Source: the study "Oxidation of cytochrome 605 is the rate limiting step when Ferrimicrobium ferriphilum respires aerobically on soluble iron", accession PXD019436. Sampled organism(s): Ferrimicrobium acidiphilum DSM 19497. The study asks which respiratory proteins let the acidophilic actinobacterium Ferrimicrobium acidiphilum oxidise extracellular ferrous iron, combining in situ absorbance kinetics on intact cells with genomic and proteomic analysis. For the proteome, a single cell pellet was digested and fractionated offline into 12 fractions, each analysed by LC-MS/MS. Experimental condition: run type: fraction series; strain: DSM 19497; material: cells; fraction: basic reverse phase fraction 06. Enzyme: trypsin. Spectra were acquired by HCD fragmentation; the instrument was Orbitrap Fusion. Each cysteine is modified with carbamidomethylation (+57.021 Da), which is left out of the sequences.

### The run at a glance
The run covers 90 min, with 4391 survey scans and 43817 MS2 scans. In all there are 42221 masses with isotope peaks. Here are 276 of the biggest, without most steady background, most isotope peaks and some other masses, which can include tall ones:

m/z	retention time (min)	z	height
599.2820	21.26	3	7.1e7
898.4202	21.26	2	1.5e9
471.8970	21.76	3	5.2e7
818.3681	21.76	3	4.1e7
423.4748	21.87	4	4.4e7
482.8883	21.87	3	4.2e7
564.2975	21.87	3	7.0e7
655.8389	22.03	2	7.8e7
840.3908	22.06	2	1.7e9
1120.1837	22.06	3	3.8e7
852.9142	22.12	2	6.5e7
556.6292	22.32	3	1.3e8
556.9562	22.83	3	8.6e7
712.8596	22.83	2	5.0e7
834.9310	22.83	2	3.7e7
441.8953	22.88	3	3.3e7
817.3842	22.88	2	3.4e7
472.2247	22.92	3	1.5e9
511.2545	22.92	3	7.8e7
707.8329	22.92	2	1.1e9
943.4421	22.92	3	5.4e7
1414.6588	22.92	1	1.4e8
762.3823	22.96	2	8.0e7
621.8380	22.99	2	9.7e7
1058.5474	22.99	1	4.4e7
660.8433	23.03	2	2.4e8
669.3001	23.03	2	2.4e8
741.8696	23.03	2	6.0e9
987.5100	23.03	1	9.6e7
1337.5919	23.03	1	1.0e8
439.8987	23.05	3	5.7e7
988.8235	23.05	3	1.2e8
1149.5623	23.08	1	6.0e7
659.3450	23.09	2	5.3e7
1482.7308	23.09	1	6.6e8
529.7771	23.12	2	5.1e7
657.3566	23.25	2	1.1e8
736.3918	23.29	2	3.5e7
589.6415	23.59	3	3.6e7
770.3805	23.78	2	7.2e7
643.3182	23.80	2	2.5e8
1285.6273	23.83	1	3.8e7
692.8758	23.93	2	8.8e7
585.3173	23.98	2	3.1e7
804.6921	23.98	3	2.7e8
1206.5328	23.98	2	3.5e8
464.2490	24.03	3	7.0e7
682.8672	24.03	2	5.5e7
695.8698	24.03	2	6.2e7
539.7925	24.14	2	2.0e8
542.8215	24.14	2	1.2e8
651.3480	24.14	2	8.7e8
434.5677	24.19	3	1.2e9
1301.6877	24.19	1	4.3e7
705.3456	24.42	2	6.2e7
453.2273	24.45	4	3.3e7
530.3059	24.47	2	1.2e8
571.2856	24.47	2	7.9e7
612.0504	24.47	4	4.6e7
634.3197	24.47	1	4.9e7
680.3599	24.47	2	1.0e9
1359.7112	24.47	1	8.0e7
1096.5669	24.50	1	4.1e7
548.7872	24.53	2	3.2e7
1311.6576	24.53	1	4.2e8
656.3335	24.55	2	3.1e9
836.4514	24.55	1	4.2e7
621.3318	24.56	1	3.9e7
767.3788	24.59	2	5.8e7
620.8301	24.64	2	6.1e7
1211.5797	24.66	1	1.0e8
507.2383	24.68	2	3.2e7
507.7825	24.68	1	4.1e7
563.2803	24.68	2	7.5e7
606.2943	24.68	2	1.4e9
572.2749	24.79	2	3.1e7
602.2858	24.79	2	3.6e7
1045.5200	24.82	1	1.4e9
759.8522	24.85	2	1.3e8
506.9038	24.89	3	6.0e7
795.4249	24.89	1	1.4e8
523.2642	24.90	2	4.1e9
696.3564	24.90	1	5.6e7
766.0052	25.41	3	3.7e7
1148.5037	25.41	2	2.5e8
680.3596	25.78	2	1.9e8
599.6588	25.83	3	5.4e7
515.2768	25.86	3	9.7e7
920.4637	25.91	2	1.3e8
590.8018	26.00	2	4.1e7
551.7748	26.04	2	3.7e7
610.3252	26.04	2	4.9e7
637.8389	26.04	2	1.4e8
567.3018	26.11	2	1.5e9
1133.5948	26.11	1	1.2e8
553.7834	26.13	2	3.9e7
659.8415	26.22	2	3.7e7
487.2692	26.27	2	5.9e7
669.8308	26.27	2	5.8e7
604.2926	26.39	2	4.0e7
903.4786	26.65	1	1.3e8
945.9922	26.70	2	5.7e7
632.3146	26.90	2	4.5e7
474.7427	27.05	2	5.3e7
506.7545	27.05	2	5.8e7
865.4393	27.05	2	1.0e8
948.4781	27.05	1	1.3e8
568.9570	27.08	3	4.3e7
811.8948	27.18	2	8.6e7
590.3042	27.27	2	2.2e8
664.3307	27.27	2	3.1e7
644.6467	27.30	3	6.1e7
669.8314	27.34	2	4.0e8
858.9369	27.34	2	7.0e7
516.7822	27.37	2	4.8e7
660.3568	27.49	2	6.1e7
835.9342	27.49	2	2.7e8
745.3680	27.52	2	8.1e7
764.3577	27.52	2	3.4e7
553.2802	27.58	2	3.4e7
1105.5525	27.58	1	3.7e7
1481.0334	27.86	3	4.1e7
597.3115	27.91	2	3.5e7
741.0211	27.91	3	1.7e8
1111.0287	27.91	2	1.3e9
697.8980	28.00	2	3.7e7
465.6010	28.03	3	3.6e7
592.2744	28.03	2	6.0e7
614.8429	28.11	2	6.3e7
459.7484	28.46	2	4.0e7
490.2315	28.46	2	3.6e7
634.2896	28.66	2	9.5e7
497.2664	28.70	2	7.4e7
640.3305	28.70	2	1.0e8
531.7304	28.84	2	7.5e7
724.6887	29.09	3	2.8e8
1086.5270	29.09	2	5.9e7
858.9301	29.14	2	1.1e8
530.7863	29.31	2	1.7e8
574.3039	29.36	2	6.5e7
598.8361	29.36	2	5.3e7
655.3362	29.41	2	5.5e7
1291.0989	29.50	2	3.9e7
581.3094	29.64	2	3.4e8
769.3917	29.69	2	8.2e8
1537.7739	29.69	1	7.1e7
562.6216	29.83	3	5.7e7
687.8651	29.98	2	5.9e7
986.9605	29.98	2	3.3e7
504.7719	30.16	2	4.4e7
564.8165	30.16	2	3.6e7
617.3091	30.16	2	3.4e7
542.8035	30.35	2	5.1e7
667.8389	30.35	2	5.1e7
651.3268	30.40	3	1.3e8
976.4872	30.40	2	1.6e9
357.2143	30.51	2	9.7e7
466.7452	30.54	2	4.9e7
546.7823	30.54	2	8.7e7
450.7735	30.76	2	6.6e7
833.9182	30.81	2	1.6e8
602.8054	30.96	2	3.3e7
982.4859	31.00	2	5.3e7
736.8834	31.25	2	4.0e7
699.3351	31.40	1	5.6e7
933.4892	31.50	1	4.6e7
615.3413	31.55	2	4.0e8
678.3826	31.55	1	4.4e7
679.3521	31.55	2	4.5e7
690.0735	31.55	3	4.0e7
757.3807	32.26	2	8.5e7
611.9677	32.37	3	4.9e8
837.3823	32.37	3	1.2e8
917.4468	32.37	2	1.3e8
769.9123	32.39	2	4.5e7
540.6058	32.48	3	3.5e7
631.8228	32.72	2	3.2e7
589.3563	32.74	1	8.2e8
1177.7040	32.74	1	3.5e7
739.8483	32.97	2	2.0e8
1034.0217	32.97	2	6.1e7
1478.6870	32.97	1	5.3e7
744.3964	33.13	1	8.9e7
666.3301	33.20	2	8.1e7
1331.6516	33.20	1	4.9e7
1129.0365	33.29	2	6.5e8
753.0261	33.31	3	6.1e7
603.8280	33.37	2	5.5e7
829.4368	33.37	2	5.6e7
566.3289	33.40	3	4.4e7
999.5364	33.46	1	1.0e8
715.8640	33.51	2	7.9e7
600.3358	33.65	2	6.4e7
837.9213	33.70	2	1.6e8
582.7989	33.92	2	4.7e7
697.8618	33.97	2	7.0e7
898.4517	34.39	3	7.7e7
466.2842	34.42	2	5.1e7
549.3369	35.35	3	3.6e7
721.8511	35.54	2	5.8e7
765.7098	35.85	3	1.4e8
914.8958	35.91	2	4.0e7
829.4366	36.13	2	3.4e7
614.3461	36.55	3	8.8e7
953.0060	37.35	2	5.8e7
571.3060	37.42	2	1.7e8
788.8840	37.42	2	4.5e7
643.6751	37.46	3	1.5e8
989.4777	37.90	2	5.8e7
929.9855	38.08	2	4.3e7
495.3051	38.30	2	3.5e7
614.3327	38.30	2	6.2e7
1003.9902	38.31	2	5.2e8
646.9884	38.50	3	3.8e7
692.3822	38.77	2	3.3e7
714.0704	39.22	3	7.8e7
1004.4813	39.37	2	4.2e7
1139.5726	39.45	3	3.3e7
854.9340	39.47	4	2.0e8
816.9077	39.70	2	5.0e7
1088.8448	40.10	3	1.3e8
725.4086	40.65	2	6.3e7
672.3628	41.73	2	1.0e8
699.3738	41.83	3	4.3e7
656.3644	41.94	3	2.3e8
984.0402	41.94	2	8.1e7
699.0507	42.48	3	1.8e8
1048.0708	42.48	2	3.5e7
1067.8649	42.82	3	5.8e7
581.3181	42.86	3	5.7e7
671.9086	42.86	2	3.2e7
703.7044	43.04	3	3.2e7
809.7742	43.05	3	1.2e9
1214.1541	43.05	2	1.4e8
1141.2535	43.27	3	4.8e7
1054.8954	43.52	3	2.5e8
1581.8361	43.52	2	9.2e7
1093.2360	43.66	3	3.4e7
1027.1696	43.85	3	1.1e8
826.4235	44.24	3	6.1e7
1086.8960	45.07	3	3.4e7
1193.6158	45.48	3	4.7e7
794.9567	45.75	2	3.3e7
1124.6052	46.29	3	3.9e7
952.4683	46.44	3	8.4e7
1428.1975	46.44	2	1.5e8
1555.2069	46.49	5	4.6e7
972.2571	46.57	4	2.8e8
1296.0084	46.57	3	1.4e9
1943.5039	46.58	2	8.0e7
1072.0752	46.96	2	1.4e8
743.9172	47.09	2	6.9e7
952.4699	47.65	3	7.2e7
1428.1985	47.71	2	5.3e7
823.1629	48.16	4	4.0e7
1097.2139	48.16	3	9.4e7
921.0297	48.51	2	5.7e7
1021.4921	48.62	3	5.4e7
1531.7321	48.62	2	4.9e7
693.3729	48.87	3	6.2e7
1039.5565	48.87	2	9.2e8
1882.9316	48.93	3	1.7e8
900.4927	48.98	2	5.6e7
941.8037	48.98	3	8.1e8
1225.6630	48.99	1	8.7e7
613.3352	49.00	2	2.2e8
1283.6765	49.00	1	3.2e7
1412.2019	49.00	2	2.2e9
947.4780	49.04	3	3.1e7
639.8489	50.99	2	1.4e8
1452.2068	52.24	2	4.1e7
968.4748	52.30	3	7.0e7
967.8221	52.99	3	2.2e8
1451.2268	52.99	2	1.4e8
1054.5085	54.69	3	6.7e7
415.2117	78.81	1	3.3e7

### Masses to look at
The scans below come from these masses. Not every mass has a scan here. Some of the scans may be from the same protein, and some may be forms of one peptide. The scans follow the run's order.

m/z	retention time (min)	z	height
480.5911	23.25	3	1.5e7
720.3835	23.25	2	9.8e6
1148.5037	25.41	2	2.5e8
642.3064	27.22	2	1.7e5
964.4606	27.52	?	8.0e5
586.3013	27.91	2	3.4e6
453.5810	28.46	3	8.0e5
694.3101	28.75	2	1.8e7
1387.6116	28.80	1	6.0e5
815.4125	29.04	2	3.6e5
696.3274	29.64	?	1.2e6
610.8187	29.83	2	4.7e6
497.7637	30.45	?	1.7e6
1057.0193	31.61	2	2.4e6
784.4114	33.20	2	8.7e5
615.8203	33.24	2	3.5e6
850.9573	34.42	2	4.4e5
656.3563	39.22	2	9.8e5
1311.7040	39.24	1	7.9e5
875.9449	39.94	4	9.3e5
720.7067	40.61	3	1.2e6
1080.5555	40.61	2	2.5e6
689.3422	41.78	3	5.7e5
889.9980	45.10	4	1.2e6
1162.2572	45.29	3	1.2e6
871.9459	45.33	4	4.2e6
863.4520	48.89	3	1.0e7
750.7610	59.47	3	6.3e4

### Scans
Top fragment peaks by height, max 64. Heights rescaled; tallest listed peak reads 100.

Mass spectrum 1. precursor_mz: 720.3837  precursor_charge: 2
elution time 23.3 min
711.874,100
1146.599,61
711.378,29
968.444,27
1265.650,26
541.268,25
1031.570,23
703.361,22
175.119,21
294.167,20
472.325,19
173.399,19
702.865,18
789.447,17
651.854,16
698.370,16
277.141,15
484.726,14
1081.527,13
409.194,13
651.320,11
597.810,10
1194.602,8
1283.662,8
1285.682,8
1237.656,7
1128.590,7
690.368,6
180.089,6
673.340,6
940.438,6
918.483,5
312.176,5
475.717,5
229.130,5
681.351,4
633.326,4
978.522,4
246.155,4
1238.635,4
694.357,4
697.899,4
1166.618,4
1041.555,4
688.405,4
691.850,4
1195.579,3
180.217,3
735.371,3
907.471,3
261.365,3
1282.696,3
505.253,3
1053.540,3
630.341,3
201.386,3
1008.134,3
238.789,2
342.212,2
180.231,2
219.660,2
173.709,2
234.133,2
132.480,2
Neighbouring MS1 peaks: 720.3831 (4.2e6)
Top candidate: HRDLETSELLAR
Estimated confidence: confident
Alternatives: none
Peak identities:
| m/z | ion |
|---|---|
| 711.874 | precursor-NH3++ |
| 1146.599 | y10 |
| 711.378 | precursor-H2O++ |
| 968.444 | b8 |
| 1265.650 | b11 |
| 541.268 | b9++ |
| 1031.570 | y9 |
| 175.119 | y1 |
| 294.167 | b2 |
| 472.325 | y4 |
| 789.447 | y7 |
| 651.854 | y11++ |
| 277.141 | b2-NH3 |
| 484.726 | b8++ |
| 1081.527 | b9 |
| 409.194 | b3 |
| 651.320 | b5 |
| 597.810 | b10++ |
| 1194.602 | b10 |
| 1285.682 | y11-NH3 |
| 1237.656 | a11 |
| 1128.590 | y10-H2O |
| 918.483 | y8 |
| 475.717 | b8-H2O++ |
| 229.130 | y2-NH3 |
| 633.326 | b11++ |
| 246.155 | y2 |
| 1166.618 | a10 |
| 688.405 | y6 |
| 505.253 | b4-NH3 |
| 342.212 | y3-NH3 |

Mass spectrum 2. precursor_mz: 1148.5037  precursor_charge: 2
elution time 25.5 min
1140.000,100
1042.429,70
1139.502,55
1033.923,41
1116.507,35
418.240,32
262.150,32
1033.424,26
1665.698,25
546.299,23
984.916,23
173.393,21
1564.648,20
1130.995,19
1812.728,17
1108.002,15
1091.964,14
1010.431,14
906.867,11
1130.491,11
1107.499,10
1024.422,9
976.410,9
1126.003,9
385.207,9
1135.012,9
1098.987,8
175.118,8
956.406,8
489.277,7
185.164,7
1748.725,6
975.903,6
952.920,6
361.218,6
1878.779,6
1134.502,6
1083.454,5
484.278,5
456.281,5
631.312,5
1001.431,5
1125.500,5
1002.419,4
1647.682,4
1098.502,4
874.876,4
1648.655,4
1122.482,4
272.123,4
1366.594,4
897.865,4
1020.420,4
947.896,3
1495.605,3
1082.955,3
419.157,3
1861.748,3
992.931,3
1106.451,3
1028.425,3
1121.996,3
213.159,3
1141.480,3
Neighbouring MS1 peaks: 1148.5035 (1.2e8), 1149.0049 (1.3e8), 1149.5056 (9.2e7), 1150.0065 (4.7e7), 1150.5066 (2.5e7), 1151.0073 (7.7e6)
Top candidate: none found

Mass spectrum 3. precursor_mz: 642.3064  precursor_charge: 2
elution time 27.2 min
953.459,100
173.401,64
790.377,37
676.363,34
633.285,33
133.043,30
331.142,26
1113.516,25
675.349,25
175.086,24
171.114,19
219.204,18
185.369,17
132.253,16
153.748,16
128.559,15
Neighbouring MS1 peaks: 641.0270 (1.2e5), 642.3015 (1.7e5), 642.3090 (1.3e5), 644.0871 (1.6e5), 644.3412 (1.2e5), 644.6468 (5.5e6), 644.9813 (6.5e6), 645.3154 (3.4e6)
Top candidate: GLCGGYN(+0.98)SSVIR
Estimated confidence: possible
Alternatives: none
Peak identities:
| m/z | ion |
|---|---|
| 953.459 | y9 |
| 676.363 | y6 |
| 133.043 | imm(C(cam)) |
| 331.142 | b3 |
| 1113.516 | y10 |
| 171.114 | b2 |

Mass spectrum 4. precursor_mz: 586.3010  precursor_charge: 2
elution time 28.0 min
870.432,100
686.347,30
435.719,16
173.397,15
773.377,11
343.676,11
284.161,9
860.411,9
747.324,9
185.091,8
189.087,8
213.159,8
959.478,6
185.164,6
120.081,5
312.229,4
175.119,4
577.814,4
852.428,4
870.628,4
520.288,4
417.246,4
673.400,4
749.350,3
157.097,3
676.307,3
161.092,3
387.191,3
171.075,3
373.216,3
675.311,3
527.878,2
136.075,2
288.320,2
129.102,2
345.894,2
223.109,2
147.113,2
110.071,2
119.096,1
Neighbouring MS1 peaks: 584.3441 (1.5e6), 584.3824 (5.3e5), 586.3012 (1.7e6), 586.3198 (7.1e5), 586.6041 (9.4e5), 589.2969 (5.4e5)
Top candidate: TSIPSPGDLER
Estimated confidence: confident
Alternatives: none
Peak identities:
| m/z | ion |
|---|---|
| 870.432 | y8 |
| 686.347 | y6 |
| 435.719 | y8++ |
| 773.377 | y7 |
| 343.676 | y6++ |
| 284.161 | b3-H2O |
| 185.091 | internal PS |
| 189.087 | b2 |
| 175.119 | y1 |
| 852.428 | y8-H2O |
| 417.246 | y3 |
| 157.097 | internal PS-CO |
| 161.092 | a2 |
| 387.191 | y7++ |
| 171.075 | b2-H2O |
Probable second peptide in the scan: LVVIAEADDAR, 2+, precursor 586.32. Ions: b2 213.159, b3 312.229, y7 747.324, y8 860.411, y9 959.478

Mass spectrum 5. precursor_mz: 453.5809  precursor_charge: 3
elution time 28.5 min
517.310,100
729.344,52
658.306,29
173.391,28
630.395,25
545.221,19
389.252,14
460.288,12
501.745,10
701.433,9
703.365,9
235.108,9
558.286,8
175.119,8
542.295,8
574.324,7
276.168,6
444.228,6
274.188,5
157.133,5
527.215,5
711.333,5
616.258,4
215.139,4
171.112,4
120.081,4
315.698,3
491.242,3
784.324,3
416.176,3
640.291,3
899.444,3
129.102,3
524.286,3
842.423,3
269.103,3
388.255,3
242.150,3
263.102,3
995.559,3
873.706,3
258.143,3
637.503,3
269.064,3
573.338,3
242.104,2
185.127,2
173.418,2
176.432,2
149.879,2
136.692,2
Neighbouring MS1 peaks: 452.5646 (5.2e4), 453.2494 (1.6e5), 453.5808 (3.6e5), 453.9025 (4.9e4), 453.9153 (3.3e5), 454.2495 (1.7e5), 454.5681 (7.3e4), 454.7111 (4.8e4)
Top candidate: KDGDQ(+0.98)IAIGALTR
Estimated confidence: confident
Alternatives: none
Peak identities:
| m/z | ion |
|---|---|
| 517.310 | y5 |
| 729.344 | b7 |
| 658.306 | b6 |
| 630.395 | y6 |
| 545.221 | b5 |
| 389.252 | y3 |
| 460.288 | y4 |
| 701.433 | y7 |
| 175.119 | y1 |
| 542.295 | b11++ |
| 276.168 | y2 |
| 157.133 | internal IA-CO |
| 527.215 | b5-H2O |
| 711.333 | b7-H2O |
| 215.139 | internal LT |
| 171.112 | internal IG |
| 315.698 | y6++ |
| 416.176 | b4 |
| 640.291 | b6-H2O |
| 899.444 | b9 |
| 842.423 | b8 |
| 242.150 | internal AIG |
| 185.127 | internal IA |

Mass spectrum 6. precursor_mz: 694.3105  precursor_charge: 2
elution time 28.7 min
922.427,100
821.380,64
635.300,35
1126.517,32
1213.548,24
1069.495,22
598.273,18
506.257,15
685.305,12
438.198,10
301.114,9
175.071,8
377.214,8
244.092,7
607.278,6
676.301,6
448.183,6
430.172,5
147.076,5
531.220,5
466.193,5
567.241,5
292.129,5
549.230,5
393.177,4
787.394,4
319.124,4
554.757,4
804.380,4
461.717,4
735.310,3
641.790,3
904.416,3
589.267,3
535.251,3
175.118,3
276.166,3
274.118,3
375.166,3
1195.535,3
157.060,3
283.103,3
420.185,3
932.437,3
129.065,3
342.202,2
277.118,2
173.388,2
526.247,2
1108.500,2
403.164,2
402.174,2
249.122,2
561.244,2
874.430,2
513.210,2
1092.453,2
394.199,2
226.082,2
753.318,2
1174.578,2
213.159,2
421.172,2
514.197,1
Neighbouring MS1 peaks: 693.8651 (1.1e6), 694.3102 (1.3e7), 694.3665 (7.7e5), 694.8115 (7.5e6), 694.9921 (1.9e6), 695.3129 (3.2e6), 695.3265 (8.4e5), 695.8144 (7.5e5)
Top candidate: SSSGFTWEETTR
Estimated confidence: confident
Alternatives: none
Peak identities:
| m/z | ion |
|---|---|
| 922.427 | y7 |
| 821.380 | y6 |
| 635.300 | y5 |
| 1126.517 | y9 |
| 1213.548 | y10 |
| 1069.495 | y8 |
| 598.273 | y10-H2O++ |
| 506.257 | y4 |
| 685.305 | precursor-H2O++ |
| 438.198 | a5 |
| 301.114 | b4-H2O |
| 175.071 | b2 |
| 377.214 | y3 |
| 244.092 | b3-H2O |
| 607.278 | y10++ |
| 448.183 | b5-H2O |
| 147.076 | a2 |
| 466.193 | b5 |
| 567.241 | b6 |
| 292.129 | internal SGF |
| 549.230 | b6-H2O |
| 393.177 | internal SGFT |
| 319.124 | b4 |
| 554.757 | y9-H2O++ |
| 461.717 | y7++ |
| 735.310 | b7-H2O |
| 641.790 | y11-H2O++ |
| 904.416 | y7-H2O |
| 535.251 | y8++ |
| 175.118 | y1 |
| 276.166 | y2 |
| 274.118 | internal SGF-H2O |
| 1195.535 | y10-H2O |
| 157.060 | b2-H2O |
| 526.247 | y8-H2O++ |
| 1108.500 | y9-H2O |
| 249.122 | internal FT |
| 753.318 | b7 |

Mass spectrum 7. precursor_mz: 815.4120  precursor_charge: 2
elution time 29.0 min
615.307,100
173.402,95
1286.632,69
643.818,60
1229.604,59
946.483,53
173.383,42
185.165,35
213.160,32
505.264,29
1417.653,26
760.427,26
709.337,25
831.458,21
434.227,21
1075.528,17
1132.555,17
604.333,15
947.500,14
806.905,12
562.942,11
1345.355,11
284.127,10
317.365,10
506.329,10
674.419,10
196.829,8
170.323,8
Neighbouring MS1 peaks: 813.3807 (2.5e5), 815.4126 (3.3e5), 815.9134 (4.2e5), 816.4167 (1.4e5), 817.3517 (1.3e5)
Top candidate: VIMGPGEN(+0.98)AGVVAATDK
Estimated confidence: confident
Alternatives: none
Peak identities:
| m/z | ion |
|---|---|
| 615.307 | y13++ |
| 1286.632 | y14 |
| 643.818 | y14++ |
| 1229.604 | y13 |
| 946.483 | y10 |
| 185.165 | a2 |
| 213.160 | b2 |
| 505.264 | y5 |
| 1417.653 | y15 |
| 760.427 | y8 |
| 709.337 | y15++ |
| 831.458 | y9 |
| 434.227 | y4 |
| 1075.528 | y11 |
| 1132.555 | y12 |
| 604.333 | y6 |
| 806.905 | precursor-NH3++ |
| 284.127 | internal PGE |

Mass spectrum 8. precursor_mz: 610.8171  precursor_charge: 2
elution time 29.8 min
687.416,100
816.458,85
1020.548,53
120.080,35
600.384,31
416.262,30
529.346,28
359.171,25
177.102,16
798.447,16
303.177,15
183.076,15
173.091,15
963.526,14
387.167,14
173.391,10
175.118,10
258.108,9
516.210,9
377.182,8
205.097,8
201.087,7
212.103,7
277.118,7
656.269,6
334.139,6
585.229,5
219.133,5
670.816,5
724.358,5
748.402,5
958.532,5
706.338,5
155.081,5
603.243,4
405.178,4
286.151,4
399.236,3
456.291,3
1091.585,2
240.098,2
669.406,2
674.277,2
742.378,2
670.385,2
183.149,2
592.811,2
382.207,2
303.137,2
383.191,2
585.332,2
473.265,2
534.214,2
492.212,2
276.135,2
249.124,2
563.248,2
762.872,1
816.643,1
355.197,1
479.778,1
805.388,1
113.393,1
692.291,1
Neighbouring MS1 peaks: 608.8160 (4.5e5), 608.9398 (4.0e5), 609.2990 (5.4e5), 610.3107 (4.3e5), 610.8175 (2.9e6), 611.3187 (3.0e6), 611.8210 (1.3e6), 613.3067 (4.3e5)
Top candidate: EAGFESAIIQR
Estimated confidence: confident
Alternatives: none
Peak identities:
| m/z | ion |
|---|---|
| 687.416 | y6 |
| 816.458 | y7 |
| 1020.548 | y9 |
| 120.080 | imm(F) |
| 600.384 | y5 |
| 416.262 | y3 |
| 529.346 | y4 |
| 177.102 | internal GF-CO |
| 798.447 | y7-H2O |
| 303.177 | y2 |
| 183.076 | b2-H2O |
| 173.091 | a2 |
| 963.526 | y8 |
| 387.167 | b4-H2O |
| 175.118 | y1 |
| 258.108 | b3 |
| 516.210 | b5-H2O |
| 377.182 | a4 |
| 205.097 | internal GF |
| 201.087 | b2 |
| 277.118 | internal FE |
| 334.139 | internal GFE |
| 603.243 | b6-H2O |
| 405.178 | b4 |
| 286.151 | y2-NH3 |
| 399.236 | y3-NH3 |
| 1091.585 | y10 |
| 240.098 | b3-H2O |
| 669.406 | y6-H2O |
| 674.277 | b7-H2O |
| 670.385 | y6-NH3 |
| 473.265 | y8-H2O++ |
| 534.214 | b5 |
| 276.135 | internal AGF |
| 249.124 | internal FE-CO |
| 692.291 | b7 |

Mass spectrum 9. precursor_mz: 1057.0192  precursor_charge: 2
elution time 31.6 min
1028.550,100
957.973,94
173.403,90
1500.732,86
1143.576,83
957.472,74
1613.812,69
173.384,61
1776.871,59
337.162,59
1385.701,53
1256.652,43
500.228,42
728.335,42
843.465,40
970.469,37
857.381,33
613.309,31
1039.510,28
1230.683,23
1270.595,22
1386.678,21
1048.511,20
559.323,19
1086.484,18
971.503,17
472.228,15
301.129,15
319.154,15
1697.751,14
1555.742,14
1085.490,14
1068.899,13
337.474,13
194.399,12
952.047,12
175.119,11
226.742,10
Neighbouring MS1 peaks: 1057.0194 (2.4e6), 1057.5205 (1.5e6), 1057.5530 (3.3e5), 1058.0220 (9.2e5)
Top candidate: AQHYLDEIDGQGGAVAAIER
Estimated confidence: confident
Alternatives: none
Peak identities:
| m/z | ion |
|---|---|
| 1028.550 | y11 |
| 957.973 | y18++ 13C |
| 1500.732 | y15 |
| 1143.576 | y12 |
| 957.472 | y18++ |
| 1613.812 | y16 |
| 1776.871 | y17 |
| 337.162 | b3 |
| 1385.701 | y14 |
| 1256.652 | y13 |
| 500.228 | b4 |
| 728.335 | b6 |
| 843.465 | y9 |
| 970.469 | b8 |
| 857.381 | b7 |
| 613.309 | b5 |
| 1048.511 | precursor-NH3++ |
| 559.323 | y5 |
| 472.228 | a4 |
| 301.129 | internal HY |
| 319.154 | b3-H2O |
| 1085.490 | b9 |
| 175.119 | y1 |

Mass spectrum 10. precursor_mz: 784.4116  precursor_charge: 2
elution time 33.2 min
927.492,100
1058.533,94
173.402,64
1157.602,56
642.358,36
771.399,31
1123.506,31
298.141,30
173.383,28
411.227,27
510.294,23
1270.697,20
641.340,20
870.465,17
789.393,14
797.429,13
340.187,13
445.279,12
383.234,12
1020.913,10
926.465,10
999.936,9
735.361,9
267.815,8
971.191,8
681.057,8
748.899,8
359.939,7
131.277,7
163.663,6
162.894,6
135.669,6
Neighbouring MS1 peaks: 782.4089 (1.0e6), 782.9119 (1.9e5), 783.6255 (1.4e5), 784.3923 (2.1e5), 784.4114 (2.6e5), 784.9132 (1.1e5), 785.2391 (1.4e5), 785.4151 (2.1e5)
Top candidate: APEIVMGVEPEIQR
Estimated confidence: confident
Alternatives: none
Peak identities:
| m/z | ion |
|---|---|
| 927.492 | y8 |
| 1058.533 | y9 |
| 1157.602 | y10 |
| 642.358 | y5 |
| 771.399 | y6 |
| 298.141 | b3 |
| 411.227 | b4 |
| 510.294 | b5 |
| 1270.697 | y11 |
| 641.340 | b6 |
| 870.465 | y7 |
| 797.429 | b8 |
| 340.187 | internal PEI |
| 926.465 | b9 |
| 748.899 | y13++ |

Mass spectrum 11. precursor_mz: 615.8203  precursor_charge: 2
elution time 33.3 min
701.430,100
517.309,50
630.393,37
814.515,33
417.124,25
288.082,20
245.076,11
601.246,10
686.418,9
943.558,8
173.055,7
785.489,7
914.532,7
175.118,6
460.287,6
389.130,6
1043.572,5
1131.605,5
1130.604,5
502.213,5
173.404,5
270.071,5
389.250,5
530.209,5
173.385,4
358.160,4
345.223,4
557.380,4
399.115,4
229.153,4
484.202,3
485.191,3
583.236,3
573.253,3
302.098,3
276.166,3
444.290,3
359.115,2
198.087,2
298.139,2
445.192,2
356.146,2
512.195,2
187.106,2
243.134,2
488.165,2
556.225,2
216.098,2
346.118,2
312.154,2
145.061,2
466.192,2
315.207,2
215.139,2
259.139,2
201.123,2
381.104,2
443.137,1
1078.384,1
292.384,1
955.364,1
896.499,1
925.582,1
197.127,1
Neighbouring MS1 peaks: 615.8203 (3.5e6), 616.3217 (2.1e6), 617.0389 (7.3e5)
Compared with scan 5, this peptide measures about 128.09 Da lighter. Shared peaks include scan 5's y1, y2, y3, y4, y5, y6 and y7. Moved by the same mass: scan 5's b4 to 288.082 (b3 here), b5 to 417.124 (b4 here), b6 to 530.209 (b5 here), b7 to 601.246 (b6 here).
Top candidate: DGDQ(+0.98)IAIGALTR
Estimated confidence: confident
Alternatives: none
Peak identities:
| m/z | ion |
|---|---|
| 701.430 | y7 |
| 517.309 | y5 |
| 630.393 | y6 |
| 814.515 | y8 |
| 417.124 | b4 |
| 288.082 | b3 |
| 245.076 | internal DQ(+0.98) |
| 601.246 | b6 |
| 943.558 | y9 |
| 173.055 | b2 |
| 175.118 | y1 |
| 460.287 | y4 |
| 389.130 | a4 |
| 502.213 | a5 |
| 270.071 | b3-H2O |
| 389.250 | y3 |
| 530.209 | b5 |
| 358.160 | internal DQ(+0.98)I |
| 399.115 | b4-H2O |
| 583.236 | b6-H2O |
| 573.253 | a6 |
| 302.098 | internal GDQ(+0.98) |
| 276.166 | y2 |
| 512.195 | b5-H2O |
| 243.134 | internal Q(+0.98)I |
| 145.061 | a2 |
| 215.139 | internal LT |
| 259.139 | y2-NH3 |
| 197.127 | internal LT-H2O |

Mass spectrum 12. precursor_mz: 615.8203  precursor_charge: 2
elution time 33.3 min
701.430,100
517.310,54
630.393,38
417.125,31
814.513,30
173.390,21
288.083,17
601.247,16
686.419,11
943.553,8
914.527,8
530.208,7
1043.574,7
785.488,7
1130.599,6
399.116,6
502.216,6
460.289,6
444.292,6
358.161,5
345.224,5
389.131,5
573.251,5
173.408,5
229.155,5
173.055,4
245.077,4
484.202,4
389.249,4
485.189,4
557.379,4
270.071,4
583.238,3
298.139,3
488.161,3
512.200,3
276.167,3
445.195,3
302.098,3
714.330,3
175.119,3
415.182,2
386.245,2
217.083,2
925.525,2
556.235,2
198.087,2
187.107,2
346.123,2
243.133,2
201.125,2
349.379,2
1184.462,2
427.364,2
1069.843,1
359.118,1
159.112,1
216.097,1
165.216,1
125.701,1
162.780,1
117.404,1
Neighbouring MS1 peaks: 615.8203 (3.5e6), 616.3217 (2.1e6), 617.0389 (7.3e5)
The same precursor as scan 11 and at about the same time. The peaks in common include that scan's y2, y3, y4, y5, y6, y7, y8 and y9.
Top candidate: DGDQ(+0.98)IAIGALTR
Estimated confidence: confident
Alternatives: none
Peak identities:
| m/z | ion |
|---|---|
| 701.430 | y7 |
| 517.310 | y5 |
| 630.393 | y6 |
| 417.125 | b4 |
| 814.513 | y8 |
| 288.083 | b3 |
| 601.247 | b6 |
| 943.553 | y9 |
| 530.208 | b5 |
| 399.116 | b4-H2O |
| 502.216 | a5 |
| 460.289 | y4 |
| 358.161 | internal DQ(+0.98)I |
| 389.131 | a4 |
| 573.251 | a6 |
| 173.055 | b2 |
| 245.077 | internal DQ(+0.98) |
| 389.249 | y3 |
| 270.071 | b3-H2O |
| 583.238 | b6-H2O |
| 512.200 | b5-H2O |
| 276.167 | y2 |
| 302.098 | internal GDQ(+0.98) |
| 714.330 | b7 |
| 175.119 | y1 |
| 415.182 | internal GDQ(+0.98)I |
| 217.083 | internal DQ(+0.98)-CO |
| 243.133 | internal Q(+0.98)I |

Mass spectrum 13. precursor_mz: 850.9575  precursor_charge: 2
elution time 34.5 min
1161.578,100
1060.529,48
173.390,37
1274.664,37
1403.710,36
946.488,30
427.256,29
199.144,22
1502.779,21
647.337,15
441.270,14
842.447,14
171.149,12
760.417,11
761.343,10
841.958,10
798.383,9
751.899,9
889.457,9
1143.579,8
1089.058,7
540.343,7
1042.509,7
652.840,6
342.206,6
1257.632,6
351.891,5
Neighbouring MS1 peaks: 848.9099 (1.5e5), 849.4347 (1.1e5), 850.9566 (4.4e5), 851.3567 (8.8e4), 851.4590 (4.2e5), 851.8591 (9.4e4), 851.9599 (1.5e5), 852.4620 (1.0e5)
Top candidate: VVVEITNGELTEEIR
Estimated confidence: confident
Alternatives: none
Peak identities:
| m/z | ion |
|---|---|
| 1161.578 | y10 |
| 1060.529 | y9 |
| 1274.664 | y11 |
| 1403.710 | y12 |
| 946.488 | y8 |
| 427.256 | b4 |
| 199.144 | b2 |
| 1502.779 | y13 |
| 647.337 | y5 |
| 441.270 | internal VVEI |
| 842.447 | precursor-NH3++ |
| 171.149 | a2 |
| 760.417 | y6 |
| 841.958 | precursor-H2O++ |
| 751.899 | y13++ |
| 889.457 | y7 |
| 1143.579 | y10-H2O |
| 540.343 | b5 |
| 1042.509 | y9-H2O |
| 342.206 | internal VEI |
| 1257.632 | y11-NH3 |

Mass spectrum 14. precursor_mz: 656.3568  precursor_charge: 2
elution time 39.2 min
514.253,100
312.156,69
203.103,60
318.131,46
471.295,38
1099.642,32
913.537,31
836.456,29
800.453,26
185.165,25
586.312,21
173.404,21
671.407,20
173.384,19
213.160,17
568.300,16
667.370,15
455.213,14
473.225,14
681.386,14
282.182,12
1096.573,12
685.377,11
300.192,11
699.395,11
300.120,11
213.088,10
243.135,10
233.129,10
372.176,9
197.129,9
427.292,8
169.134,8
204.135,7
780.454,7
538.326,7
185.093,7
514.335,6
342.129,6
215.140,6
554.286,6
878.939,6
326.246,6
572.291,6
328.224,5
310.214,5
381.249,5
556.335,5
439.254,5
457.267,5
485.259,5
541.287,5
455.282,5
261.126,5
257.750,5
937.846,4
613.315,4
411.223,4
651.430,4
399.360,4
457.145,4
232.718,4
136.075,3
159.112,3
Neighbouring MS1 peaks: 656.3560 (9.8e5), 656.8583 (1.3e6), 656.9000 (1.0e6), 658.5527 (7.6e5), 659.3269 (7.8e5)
Top candidate: LEETILVPVDPS
Estimated confidence: confident
Alternatives: none
Peak identities:
| m/z | ion |
|---|---|
| 514.253 | y5 |
| 312.156 | internal PVD |
| 203.103 | y2 |
| 318.131 | y3 |
| 586.312 | b5 |
| 568.300 | b5-H2O |
| 455.213 | b4-H2O |
| 473.225 | b4 |
| 681.386 | b6-H2O |
| 699.395 | b6 |
| 300.120 | y3-H2O |
| 243.135 | b2 |
| 372.176 | b3 |
| 427.292 | internal TILV |
| 780.454 | b7-H2O |
| 185.093 | y2-H2O |
| 215.140 | a2 |
| 326.246 | internal ILV |
| 328.224 | internal TIL |
| 310.214 | internal LVP |
| 457.267 | internal ETIL |
| 613.315 | y6 |
| 411.223 | internal VPVD |

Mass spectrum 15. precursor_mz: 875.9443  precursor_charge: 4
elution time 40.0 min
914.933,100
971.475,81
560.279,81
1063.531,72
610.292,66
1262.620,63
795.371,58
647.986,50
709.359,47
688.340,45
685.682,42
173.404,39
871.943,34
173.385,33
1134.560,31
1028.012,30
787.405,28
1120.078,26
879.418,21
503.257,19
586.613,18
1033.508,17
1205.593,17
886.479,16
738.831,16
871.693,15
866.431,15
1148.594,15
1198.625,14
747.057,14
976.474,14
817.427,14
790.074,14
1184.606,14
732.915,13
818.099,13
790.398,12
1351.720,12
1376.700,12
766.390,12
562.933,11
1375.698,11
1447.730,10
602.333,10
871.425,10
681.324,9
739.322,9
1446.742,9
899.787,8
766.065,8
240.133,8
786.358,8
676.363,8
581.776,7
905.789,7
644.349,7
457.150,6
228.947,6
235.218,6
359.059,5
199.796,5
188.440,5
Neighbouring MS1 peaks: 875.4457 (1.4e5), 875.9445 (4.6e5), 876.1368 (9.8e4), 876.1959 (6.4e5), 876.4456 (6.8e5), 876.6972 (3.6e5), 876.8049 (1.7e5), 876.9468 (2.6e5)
Top candidate: HAGTIGGSTAHGDGAADLPAALLALGATM(+15.99)VVQGPSGSR
Estimated confidence: confident
Alternatives: none
Peak identities:
| m/z | ion |
|---|---|
| 914.933 | b21++ |
| 971.475 | b22++ |
| 560.279 | y6 |
| 1063.531 | b24++ |
| 610.292 | b21+++ |
| 1262.620 | y13 |
| 795.371 | b18++ |
| 647.986 | b22+++ |
| 709.359 | b24+++ |
| 688.340 | y7 |
| 685.682 | b23+++ |
| 871.943 | precursor-NH3++++ 13C |
| 1134.560 | y11 |
| 1028.012 | b23++ |
| 787.405 | y8 |
| 1120.078 | b25++ |
| 879.418 | b20++ |
| 503.257 | y5 |
| 586.613 | b20+++ |
| 1033.508 | y10 |
| 1205.593 | y12 |
| 886.479 | y9 |
| 738.831 | b17++ |
| 871.693 | precursor-NH3++++ |
| 1148.594 | b26++ |
| 1198.625 | y13-CH4SO |
| 747.057 | b25+++ |
| 1376.700 | y14 13C |
| 562.933 | b19+++ |
| 1375.698 | y14 |
| 681.324 | b8 |
| 1446.742 | y15 |
| 766.065 | b26+++ |
| 240.133 | internal PAA |
| 786.358 | b18-H2O++ |

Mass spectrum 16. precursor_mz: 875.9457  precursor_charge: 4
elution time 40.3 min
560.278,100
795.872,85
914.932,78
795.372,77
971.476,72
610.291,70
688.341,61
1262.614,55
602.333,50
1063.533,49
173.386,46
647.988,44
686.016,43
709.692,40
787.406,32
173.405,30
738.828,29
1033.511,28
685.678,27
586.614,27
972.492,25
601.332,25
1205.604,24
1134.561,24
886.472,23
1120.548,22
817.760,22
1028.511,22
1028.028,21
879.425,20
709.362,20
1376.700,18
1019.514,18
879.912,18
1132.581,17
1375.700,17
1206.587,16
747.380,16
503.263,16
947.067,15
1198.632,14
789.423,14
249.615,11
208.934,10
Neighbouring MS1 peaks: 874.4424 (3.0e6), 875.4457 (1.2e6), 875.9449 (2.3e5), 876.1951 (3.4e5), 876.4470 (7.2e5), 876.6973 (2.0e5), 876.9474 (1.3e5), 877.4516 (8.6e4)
Same precursor as scan 15 and at about the same time. Recurring here: that scan's y7, y8, y9, y10, y11, y12, y13 and y14.
Top candidate: HAGTIGGSTAHGDGAADLPAALLALGATM(+15.99)VVQGPSGSR
Estimated confidence: probable
Alternatives: none
Peak identities:
| m/z | ion |
|---|---|
| 560.278 | y6 |
| 795.872 | b18++ 13C |
| 914.932 | b21++ |
| 795.372 | b18++ |
| 971.476 | b22++ |
| 610.291 | b21+++ |
| 688.341 | y7 |
| 1262.614 | y13 |
| 1063.533 | b24++ |
| 647.988 | b22+++ |
| 686.016 | b23+++ 13C |
| 709.692 | b24+++ 13C |
| 787.406 | y8 |
| 738.828 | b17++ |
| 1033.511 | y10 |
| 685.678 | b23+++ |
| 586.614 | b20+++ |
| 1205.604 | y12 |
| 1134.561 | y11 |
| 886.472 | y9 |
| 1028.028 | b23++ |
| 879.425 | b20++ |
| 709.362 | b24+++ |
| 1376.700 | y14 13C |
| 1375.700 | y14 |
| 503.263 | y5 |

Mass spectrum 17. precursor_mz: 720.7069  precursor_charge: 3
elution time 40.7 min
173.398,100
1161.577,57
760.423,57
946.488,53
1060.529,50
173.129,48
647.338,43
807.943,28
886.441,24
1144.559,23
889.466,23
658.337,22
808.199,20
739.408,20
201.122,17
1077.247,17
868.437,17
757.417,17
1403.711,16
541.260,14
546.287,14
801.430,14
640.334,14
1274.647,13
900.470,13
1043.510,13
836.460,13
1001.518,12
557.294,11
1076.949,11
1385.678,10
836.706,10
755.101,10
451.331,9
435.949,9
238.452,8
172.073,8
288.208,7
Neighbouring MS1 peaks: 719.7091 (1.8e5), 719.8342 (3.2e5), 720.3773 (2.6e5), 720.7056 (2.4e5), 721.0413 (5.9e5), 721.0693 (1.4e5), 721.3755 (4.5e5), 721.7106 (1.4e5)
Against scan 13, the neutral mass is about 459.20 Da heavier. Recurring here: that scan's y5, y6, y7, y8, y9, y10, y11 and y12. Moved by the same mass: scan 13's b2 to 658.337 (b7 here), b4 to 886.441 (b9 here).
Top candidate: TVGDSVVVEITNGELTEEIR
Estimated confidence: confident
Alternatives: none
Peak identities:
| m/z | ion |
|---|---|
| 1161.577 | y10 |
| 760.423 | y6 |
| 946.488 | y8 |
| 1060.529 | y9 |
| 173.129 | a2 |
| 647.338 | y5 |
| 886.441 | b9 |
| 1144.559 | y10-NH3 |
| 889.466 | y7 |
| 658.337 | b7 |
| 739.408 | b8-H2O |
| 201.122 | b2 |
| 868.437 | b9-H2O |
| 757.417 | b8 |
| 1403.711 | y12 |
| 541.260 | b6-H2O |
| 546.287 | y4 |
| 801.430 | y14++ |
| 640.334 | b7-H2O |
| 1274.647 | y11 |
| 1043.510 | y9-NH3 |
| 1385.678 | y12-H2O |
| 172.073 | internal NG |
| 288.208 | y2 |

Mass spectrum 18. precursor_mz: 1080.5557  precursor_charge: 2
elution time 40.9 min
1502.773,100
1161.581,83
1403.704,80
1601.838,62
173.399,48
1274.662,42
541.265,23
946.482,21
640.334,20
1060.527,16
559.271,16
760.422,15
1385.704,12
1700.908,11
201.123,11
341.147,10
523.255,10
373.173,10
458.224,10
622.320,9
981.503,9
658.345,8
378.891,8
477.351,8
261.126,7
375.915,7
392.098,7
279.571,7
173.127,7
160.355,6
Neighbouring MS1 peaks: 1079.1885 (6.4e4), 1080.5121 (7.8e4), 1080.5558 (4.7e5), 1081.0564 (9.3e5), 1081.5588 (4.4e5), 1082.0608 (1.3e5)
Same neutral mass as scan 17, at another charge and at about the same time. Recurring here: scan 17's b2, b7, y6, y8, y9, y10, y11 and y12.
Top candidate: TVGDSVVVEITNGELTEEIR
Estimated confidence: confident
Alternatives: none
Peak identities:
| m/z | ion |
|---|---|
| 1502.773 | y13 |
| 1161.581 | y10 |
| 1403.704 | y12 |
| 1601.838 | y14 |
| 1274.662 | y11 |
| 541.265 | b6-H2O |
| 946.482 | y8 |
| 640.334 | b7-H2O |
| 1060.527 | y9 |
| 559.271 | b6 |
| 760.422 | y6 |
| 1385.704 | y12-H2O |
| 1700.908 | y15 |
| 201.123 | b2 |
| 373.173 | b4 |
| 458.224 | internal EITN |
| 658.345 | b7 |
| 173.127 | a2 |

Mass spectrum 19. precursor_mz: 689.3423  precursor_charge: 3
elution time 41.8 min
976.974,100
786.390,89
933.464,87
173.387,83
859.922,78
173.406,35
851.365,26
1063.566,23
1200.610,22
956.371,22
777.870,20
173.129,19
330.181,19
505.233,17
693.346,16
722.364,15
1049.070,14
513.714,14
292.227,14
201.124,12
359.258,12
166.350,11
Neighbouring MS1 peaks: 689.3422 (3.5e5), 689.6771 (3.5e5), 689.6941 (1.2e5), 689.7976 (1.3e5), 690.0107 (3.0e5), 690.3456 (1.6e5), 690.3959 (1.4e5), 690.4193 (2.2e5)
Top candidate: LSFFWNAHNNLFEEVAK
Estimated confidence: probable
Alternatives: none
Peak identities:
| m/z | ion |
|---|---|
| 976.974 | y16++ |
| 786.390 | y13++ |
| 933.464 | y15++ |
| 859.922 | y14++ |
| 1063.566 | y9 |
| 1200.610 | y10 |
| 777.870 | y13-NH3++ |
| 173.129 | a2 |
| 330.181 | b3-H2O |
| 505.233 | internal FEEV |
| 693.346 | y12++ |
| 722.364 | y6 |
| 201.124 | b2 |

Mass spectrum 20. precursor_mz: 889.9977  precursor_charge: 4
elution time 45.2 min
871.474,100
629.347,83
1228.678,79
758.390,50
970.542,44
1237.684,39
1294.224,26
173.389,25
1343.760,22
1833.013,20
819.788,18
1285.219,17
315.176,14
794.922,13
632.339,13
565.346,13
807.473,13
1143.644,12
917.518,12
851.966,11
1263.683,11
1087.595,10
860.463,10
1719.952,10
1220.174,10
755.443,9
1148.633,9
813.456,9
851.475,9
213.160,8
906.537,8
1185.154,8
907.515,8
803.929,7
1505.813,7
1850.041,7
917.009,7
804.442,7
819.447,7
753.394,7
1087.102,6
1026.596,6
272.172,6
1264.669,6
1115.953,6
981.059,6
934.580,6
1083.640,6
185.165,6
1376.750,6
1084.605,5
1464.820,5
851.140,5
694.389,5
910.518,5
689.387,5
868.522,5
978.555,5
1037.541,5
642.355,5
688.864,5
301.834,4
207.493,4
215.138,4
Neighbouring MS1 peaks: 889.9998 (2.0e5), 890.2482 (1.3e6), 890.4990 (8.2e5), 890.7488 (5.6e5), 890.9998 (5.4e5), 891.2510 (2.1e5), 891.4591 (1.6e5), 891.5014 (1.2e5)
Top candidate: VLISTQHQAGIDLETLLKPDLTSIVIEPM(+15.99)LPR
Estimated confidence: confident
Alternatives: none
Peak identities:
| m/z | ion |
|---|---|
| 871.474 | y7 |
| 629.347 | y5 |
| 1228.678 | b23-H2O++ |
| 758.390 | y6 |
| 970.542 | y8 |
| 1237.684 | b23++ |
| 1294.224 | b24++ |
| 1343.760 | b25++ |
| 1833.013 | b17 |
| 1285.219 | b24-H2O++ |
| 315.176 | y5++ |
| 794.922 | b15-H2O++ |
| 632.339 | b12++ |
| 565.346 | y5-CH4SO |
| 807.473 | y7-CH4SO |
| 1143.644 | b21++ |
| 917.518 | b17++ 13C |
| 851.966 | b16-NH3++ |
| 1263.683 | b12 |
| 1087.595 | b20++ 13C |
| 860.463 | b16++ |
| 1719.952 | b16 |
| 1148.633 | b11 |
| 851.475 | b16-H2O++ |
| 213.160 | b2 |
| 906.537 | y8-CH4SO |
| 1185.154 | b22-H2O++ |
| 803.929 | b15++ |
| 1505.813 | b14 |
| 917.009 | b17++ |
| 753.394 | b14++ |
| 1087.102 | b20++ |
| 1026.596 | y18++ |
| 272.172 | y2 |
| 981.059 | b18++ |
| 1083.640 | y9 |
| 185.165 | a2 |
| 1376.750 | b13 |
| 1464.820 | b27++ |
| 694.389 | y6-CH4SO |
| 910.518 | y16-H2O++ |
| 215.138 | internal TL |

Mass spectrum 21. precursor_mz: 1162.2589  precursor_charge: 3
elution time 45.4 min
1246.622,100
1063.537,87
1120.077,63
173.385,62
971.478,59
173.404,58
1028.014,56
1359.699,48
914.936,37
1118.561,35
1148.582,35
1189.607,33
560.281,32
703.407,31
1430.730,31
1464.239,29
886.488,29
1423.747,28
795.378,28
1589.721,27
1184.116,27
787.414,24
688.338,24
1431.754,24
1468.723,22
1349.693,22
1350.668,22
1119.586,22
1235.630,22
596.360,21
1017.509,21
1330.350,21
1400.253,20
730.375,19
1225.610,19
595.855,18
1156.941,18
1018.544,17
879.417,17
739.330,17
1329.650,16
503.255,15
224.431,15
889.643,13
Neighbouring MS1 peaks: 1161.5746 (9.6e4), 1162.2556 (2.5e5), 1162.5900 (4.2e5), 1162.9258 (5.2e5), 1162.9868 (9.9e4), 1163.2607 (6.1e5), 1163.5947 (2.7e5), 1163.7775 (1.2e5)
Compared with scan 15, this peptide measures about 15.99 Da lighter. Recurring here: that scan's b24++, b25++, b26++, y5, y6, y7, y8 and y9. Shifted by that mass: that scan's y10 to 1017.509, y11 to 1118.561, y12 to 1189.607, y13 to 1246.622, y14 to 1359.699.
Top candidate: HAGTIGGSTAHGDGAADLPAALLALGATMVVQGPSGSR
Estimated confidence: probable
Alternatives: none
Peak identities:
| m/z | ion |
|---|---|
| 1246.622 | y13 |
| 1063.537 | b24++ |
| 1120.077 | b25++ |
| 971.478 | b22++ |
| 1028.014 | b23++ |
| 1359.699 | y14 |
| 914.936 | b21++ |
| 1118.561 | y11 |
| 1148.582 | b26++ |
| 1189.607 | y12 |
| 560.281 | y6 |
| 1430.730 | y15 |
| 886.488 | y9 |
| 795.378 | b18++ |
| 1589.721 | b18 |
| 1184.116 | b27++ |
| 787.414 | y8 |
| 688.338 | y7 |
| 1349.693 | b30++ |
| 1017.509 | y10 |
| 1225.610 | b28-H2O++ |
| 879.417 | b20++ |
| 503.255 | y5 |

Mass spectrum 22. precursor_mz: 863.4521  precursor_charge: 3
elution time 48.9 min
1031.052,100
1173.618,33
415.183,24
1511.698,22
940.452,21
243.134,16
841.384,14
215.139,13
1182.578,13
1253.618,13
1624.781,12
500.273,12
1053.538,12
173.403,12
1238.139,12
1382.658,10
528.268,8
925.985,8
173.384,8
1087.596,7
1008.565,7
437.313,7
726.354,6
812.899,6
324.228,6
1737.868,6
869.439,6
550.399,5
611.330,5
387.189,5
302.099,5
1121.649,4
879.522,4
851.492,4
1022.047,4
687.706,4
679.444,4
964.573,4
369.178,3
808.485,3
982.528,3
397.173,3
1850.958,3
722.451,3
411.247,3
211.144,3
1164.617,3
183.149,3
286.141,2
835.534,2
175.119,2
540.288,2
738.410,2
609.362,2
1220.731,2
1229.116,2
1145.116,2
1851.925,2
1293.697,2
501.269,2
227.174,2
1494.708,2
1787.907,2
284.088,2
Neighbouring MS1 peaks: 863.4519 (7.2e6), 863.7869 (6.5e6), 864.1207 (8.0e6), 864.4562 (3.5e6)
Top candidate: IEGDIPILLIEEAEIVDDAEHVR
Estimated confidence: confident
Alternatives: none
Peak identities:
| m/z | ion |
|---|---|
| 1031.052 | y18++ |
| 1173.618 | y21++ |
| 415.183 | b4 |
| 1511.698 | y13 |
| 940.452 | y8 |
| 243.134 | b2 |
| 841.384 | y7 |
| 215.139 | a2 |
| 1182.578 | y10 |
| 1253.618 | y11 |
| 1624.781 | y14 |
| 500.273 | a5 |
| 1053.538 | y9 |
| 1238.139 | y22++ |
| 1382.658 | y12 |
| 528.268 | b5 |
| 925.985 | y16++ |
| 1087.596 | y19++ |
| 437.313 | internal IPIL |
| 726.354 | y6 |
| 812.899 | y14++ |
| 324.228 | internal IPI |
| 1737.868 | y15 |
| 869.439 | y15++ |
| 550.399 | internal PILLI |
| 611.330 | y5 |
| 387.189 | a4 |
| 302.099 | internal EGD |
| 851.492 | b8 |
| 1022.047 | y18-H2O++ |
| 679.444 | internal PILLIE |
| 964.573 | b9 |
| 982.528 | y17++ |
| 397.173 | b4-H2O |
| 1850.958 | y16 |
| 411.247 | y3 |
| 211.144 | internal IP |
| 1164.617 | y21-H2O++ |
| 183.149 | internal IP-CO |
| 286.141 | internal GDI |
| 175.119 | y1 |
| 540.288 | y4 |
| 738.410 | b7 |
| 1145.116 | y20++ |
| 227.174 | internal IL |
| 284.088 | internal EGD-H2O |

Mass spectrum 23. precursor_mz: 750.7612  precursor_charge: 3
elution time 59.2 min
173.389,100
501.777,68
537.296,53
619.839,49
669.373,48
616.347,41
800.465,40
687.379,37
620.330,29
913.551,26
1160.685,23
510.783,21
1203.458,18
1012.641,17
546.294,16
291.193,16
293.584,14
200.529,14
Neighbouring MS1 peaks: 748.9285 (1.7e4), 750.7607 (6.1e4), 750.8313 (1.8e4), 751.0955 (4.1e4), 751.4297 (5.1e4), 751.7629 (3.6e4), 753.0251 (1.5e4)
Top candidate: unknown

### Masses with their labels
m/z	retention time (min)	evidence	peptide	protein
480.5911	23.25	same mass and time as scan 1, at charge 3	HRDLETSELLAR	cutM1
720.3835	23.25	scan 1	HRDLETSELLAR	cutM1
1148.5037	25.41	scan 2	unlabelled	-
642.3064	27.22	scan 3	GLCGGYN(+0.98)SSVIR (uncertain)	atpG, if the peptide is right
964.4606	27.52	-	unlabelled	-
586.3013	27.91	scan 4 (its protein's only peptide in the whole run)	TSIPSPGDLER	aroC (rests on one peptide)
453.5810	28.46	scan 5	KDGDQ(+0.98)IAIGALTR	cutM1
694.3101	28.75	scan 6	SSSGFTWEETTR	metK
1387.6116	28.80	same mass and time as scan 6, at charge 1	SSSGFTWEETTR	metK
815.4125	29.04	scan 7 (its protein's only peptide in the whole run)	VIMGPGEN(+0.98)AGVVAATDK	purL (rests on one peptide)
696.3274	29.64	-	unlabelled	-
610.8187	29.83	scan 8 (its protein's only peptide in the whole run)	EAGFESAIIQR	hisH (rests on one peptide)
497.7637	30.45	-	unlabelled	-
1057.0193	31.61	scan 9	AQHYLDEIDGQGGAVAAIER	scpA1
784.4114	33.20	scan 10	APEIVMGVEPEIQR	pdhD1
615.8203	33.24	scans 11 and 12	DGDQ(+0.98)IAIGALTR	cutM1
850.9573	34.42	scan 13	VVVEITNGELTEEIR	pdhD1
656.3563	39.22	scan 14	LEETILVPVDPS	atpG
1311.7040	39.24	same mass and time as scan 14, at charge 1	LEETILVPVDPS	atpG
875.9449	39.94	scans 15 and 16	HAGTIGGSTAHGDGAADLPAALLALGATM(+15.99)VVQGPSGSR	cutM1
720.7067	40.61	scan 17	TVGDSVVVEITNGELTEEIR	pdhD1
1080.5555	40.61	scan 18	TVGDSVVVEITNGELTEEIR	pdhD1
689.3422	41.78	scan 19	LSFFWNAHNNLFEEVAK	scpA1
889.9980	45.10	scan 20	VLISTQHQAGIDLETLLKPDLTSIVIEPM(+15.99)LPR	metK
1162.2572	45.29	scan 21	HAGTIGGSTAHGDGAADLPAALLALGATMVVQGPSGSR	cutM1
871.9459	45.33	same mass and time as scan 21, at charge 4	HAGTIGGSTAHGDGAADLPAALLALGATMVVQGPSGSR	cutM1
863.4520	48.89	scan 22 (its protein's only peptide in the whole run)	IEGDIPILLIEEAEIVDDAEHVR	Uncharacterized protein (A0A0D8FUY0) (rests on one peptide)
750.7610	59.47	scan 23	unlabelled	-

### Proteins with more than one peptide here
- Scans 1, 5, 11, 12, 15, 16 and 21: 4 peptides of Carbon monoxide dehydrogenase medium chain (cutM1, A0A0D8FX23). These scans cover residues 64-88 and 107-144 of its 270 residues.
- Scans 6 and 20: 2 peptides of S-adenosylmethionine synthase (metK, A0A0D8FST6). These scans cover residues 193-224 and 374-385 of its 395 residues.
- Scans 9 and 19: 2 peptides of Methylmalonyl-CoA mutase (scpA1, A0A0D8FXW3). These scans cover residues 251-267 and 388-407 of its 523 residues.
- Scans 10, 13, 17 and 18: 3 peptides of Dihydrolipoyl dehydrogenase (pdhD1, A0A0D8FUU0). These scans cover residues 209-222 and 246-265 of its 478 residues.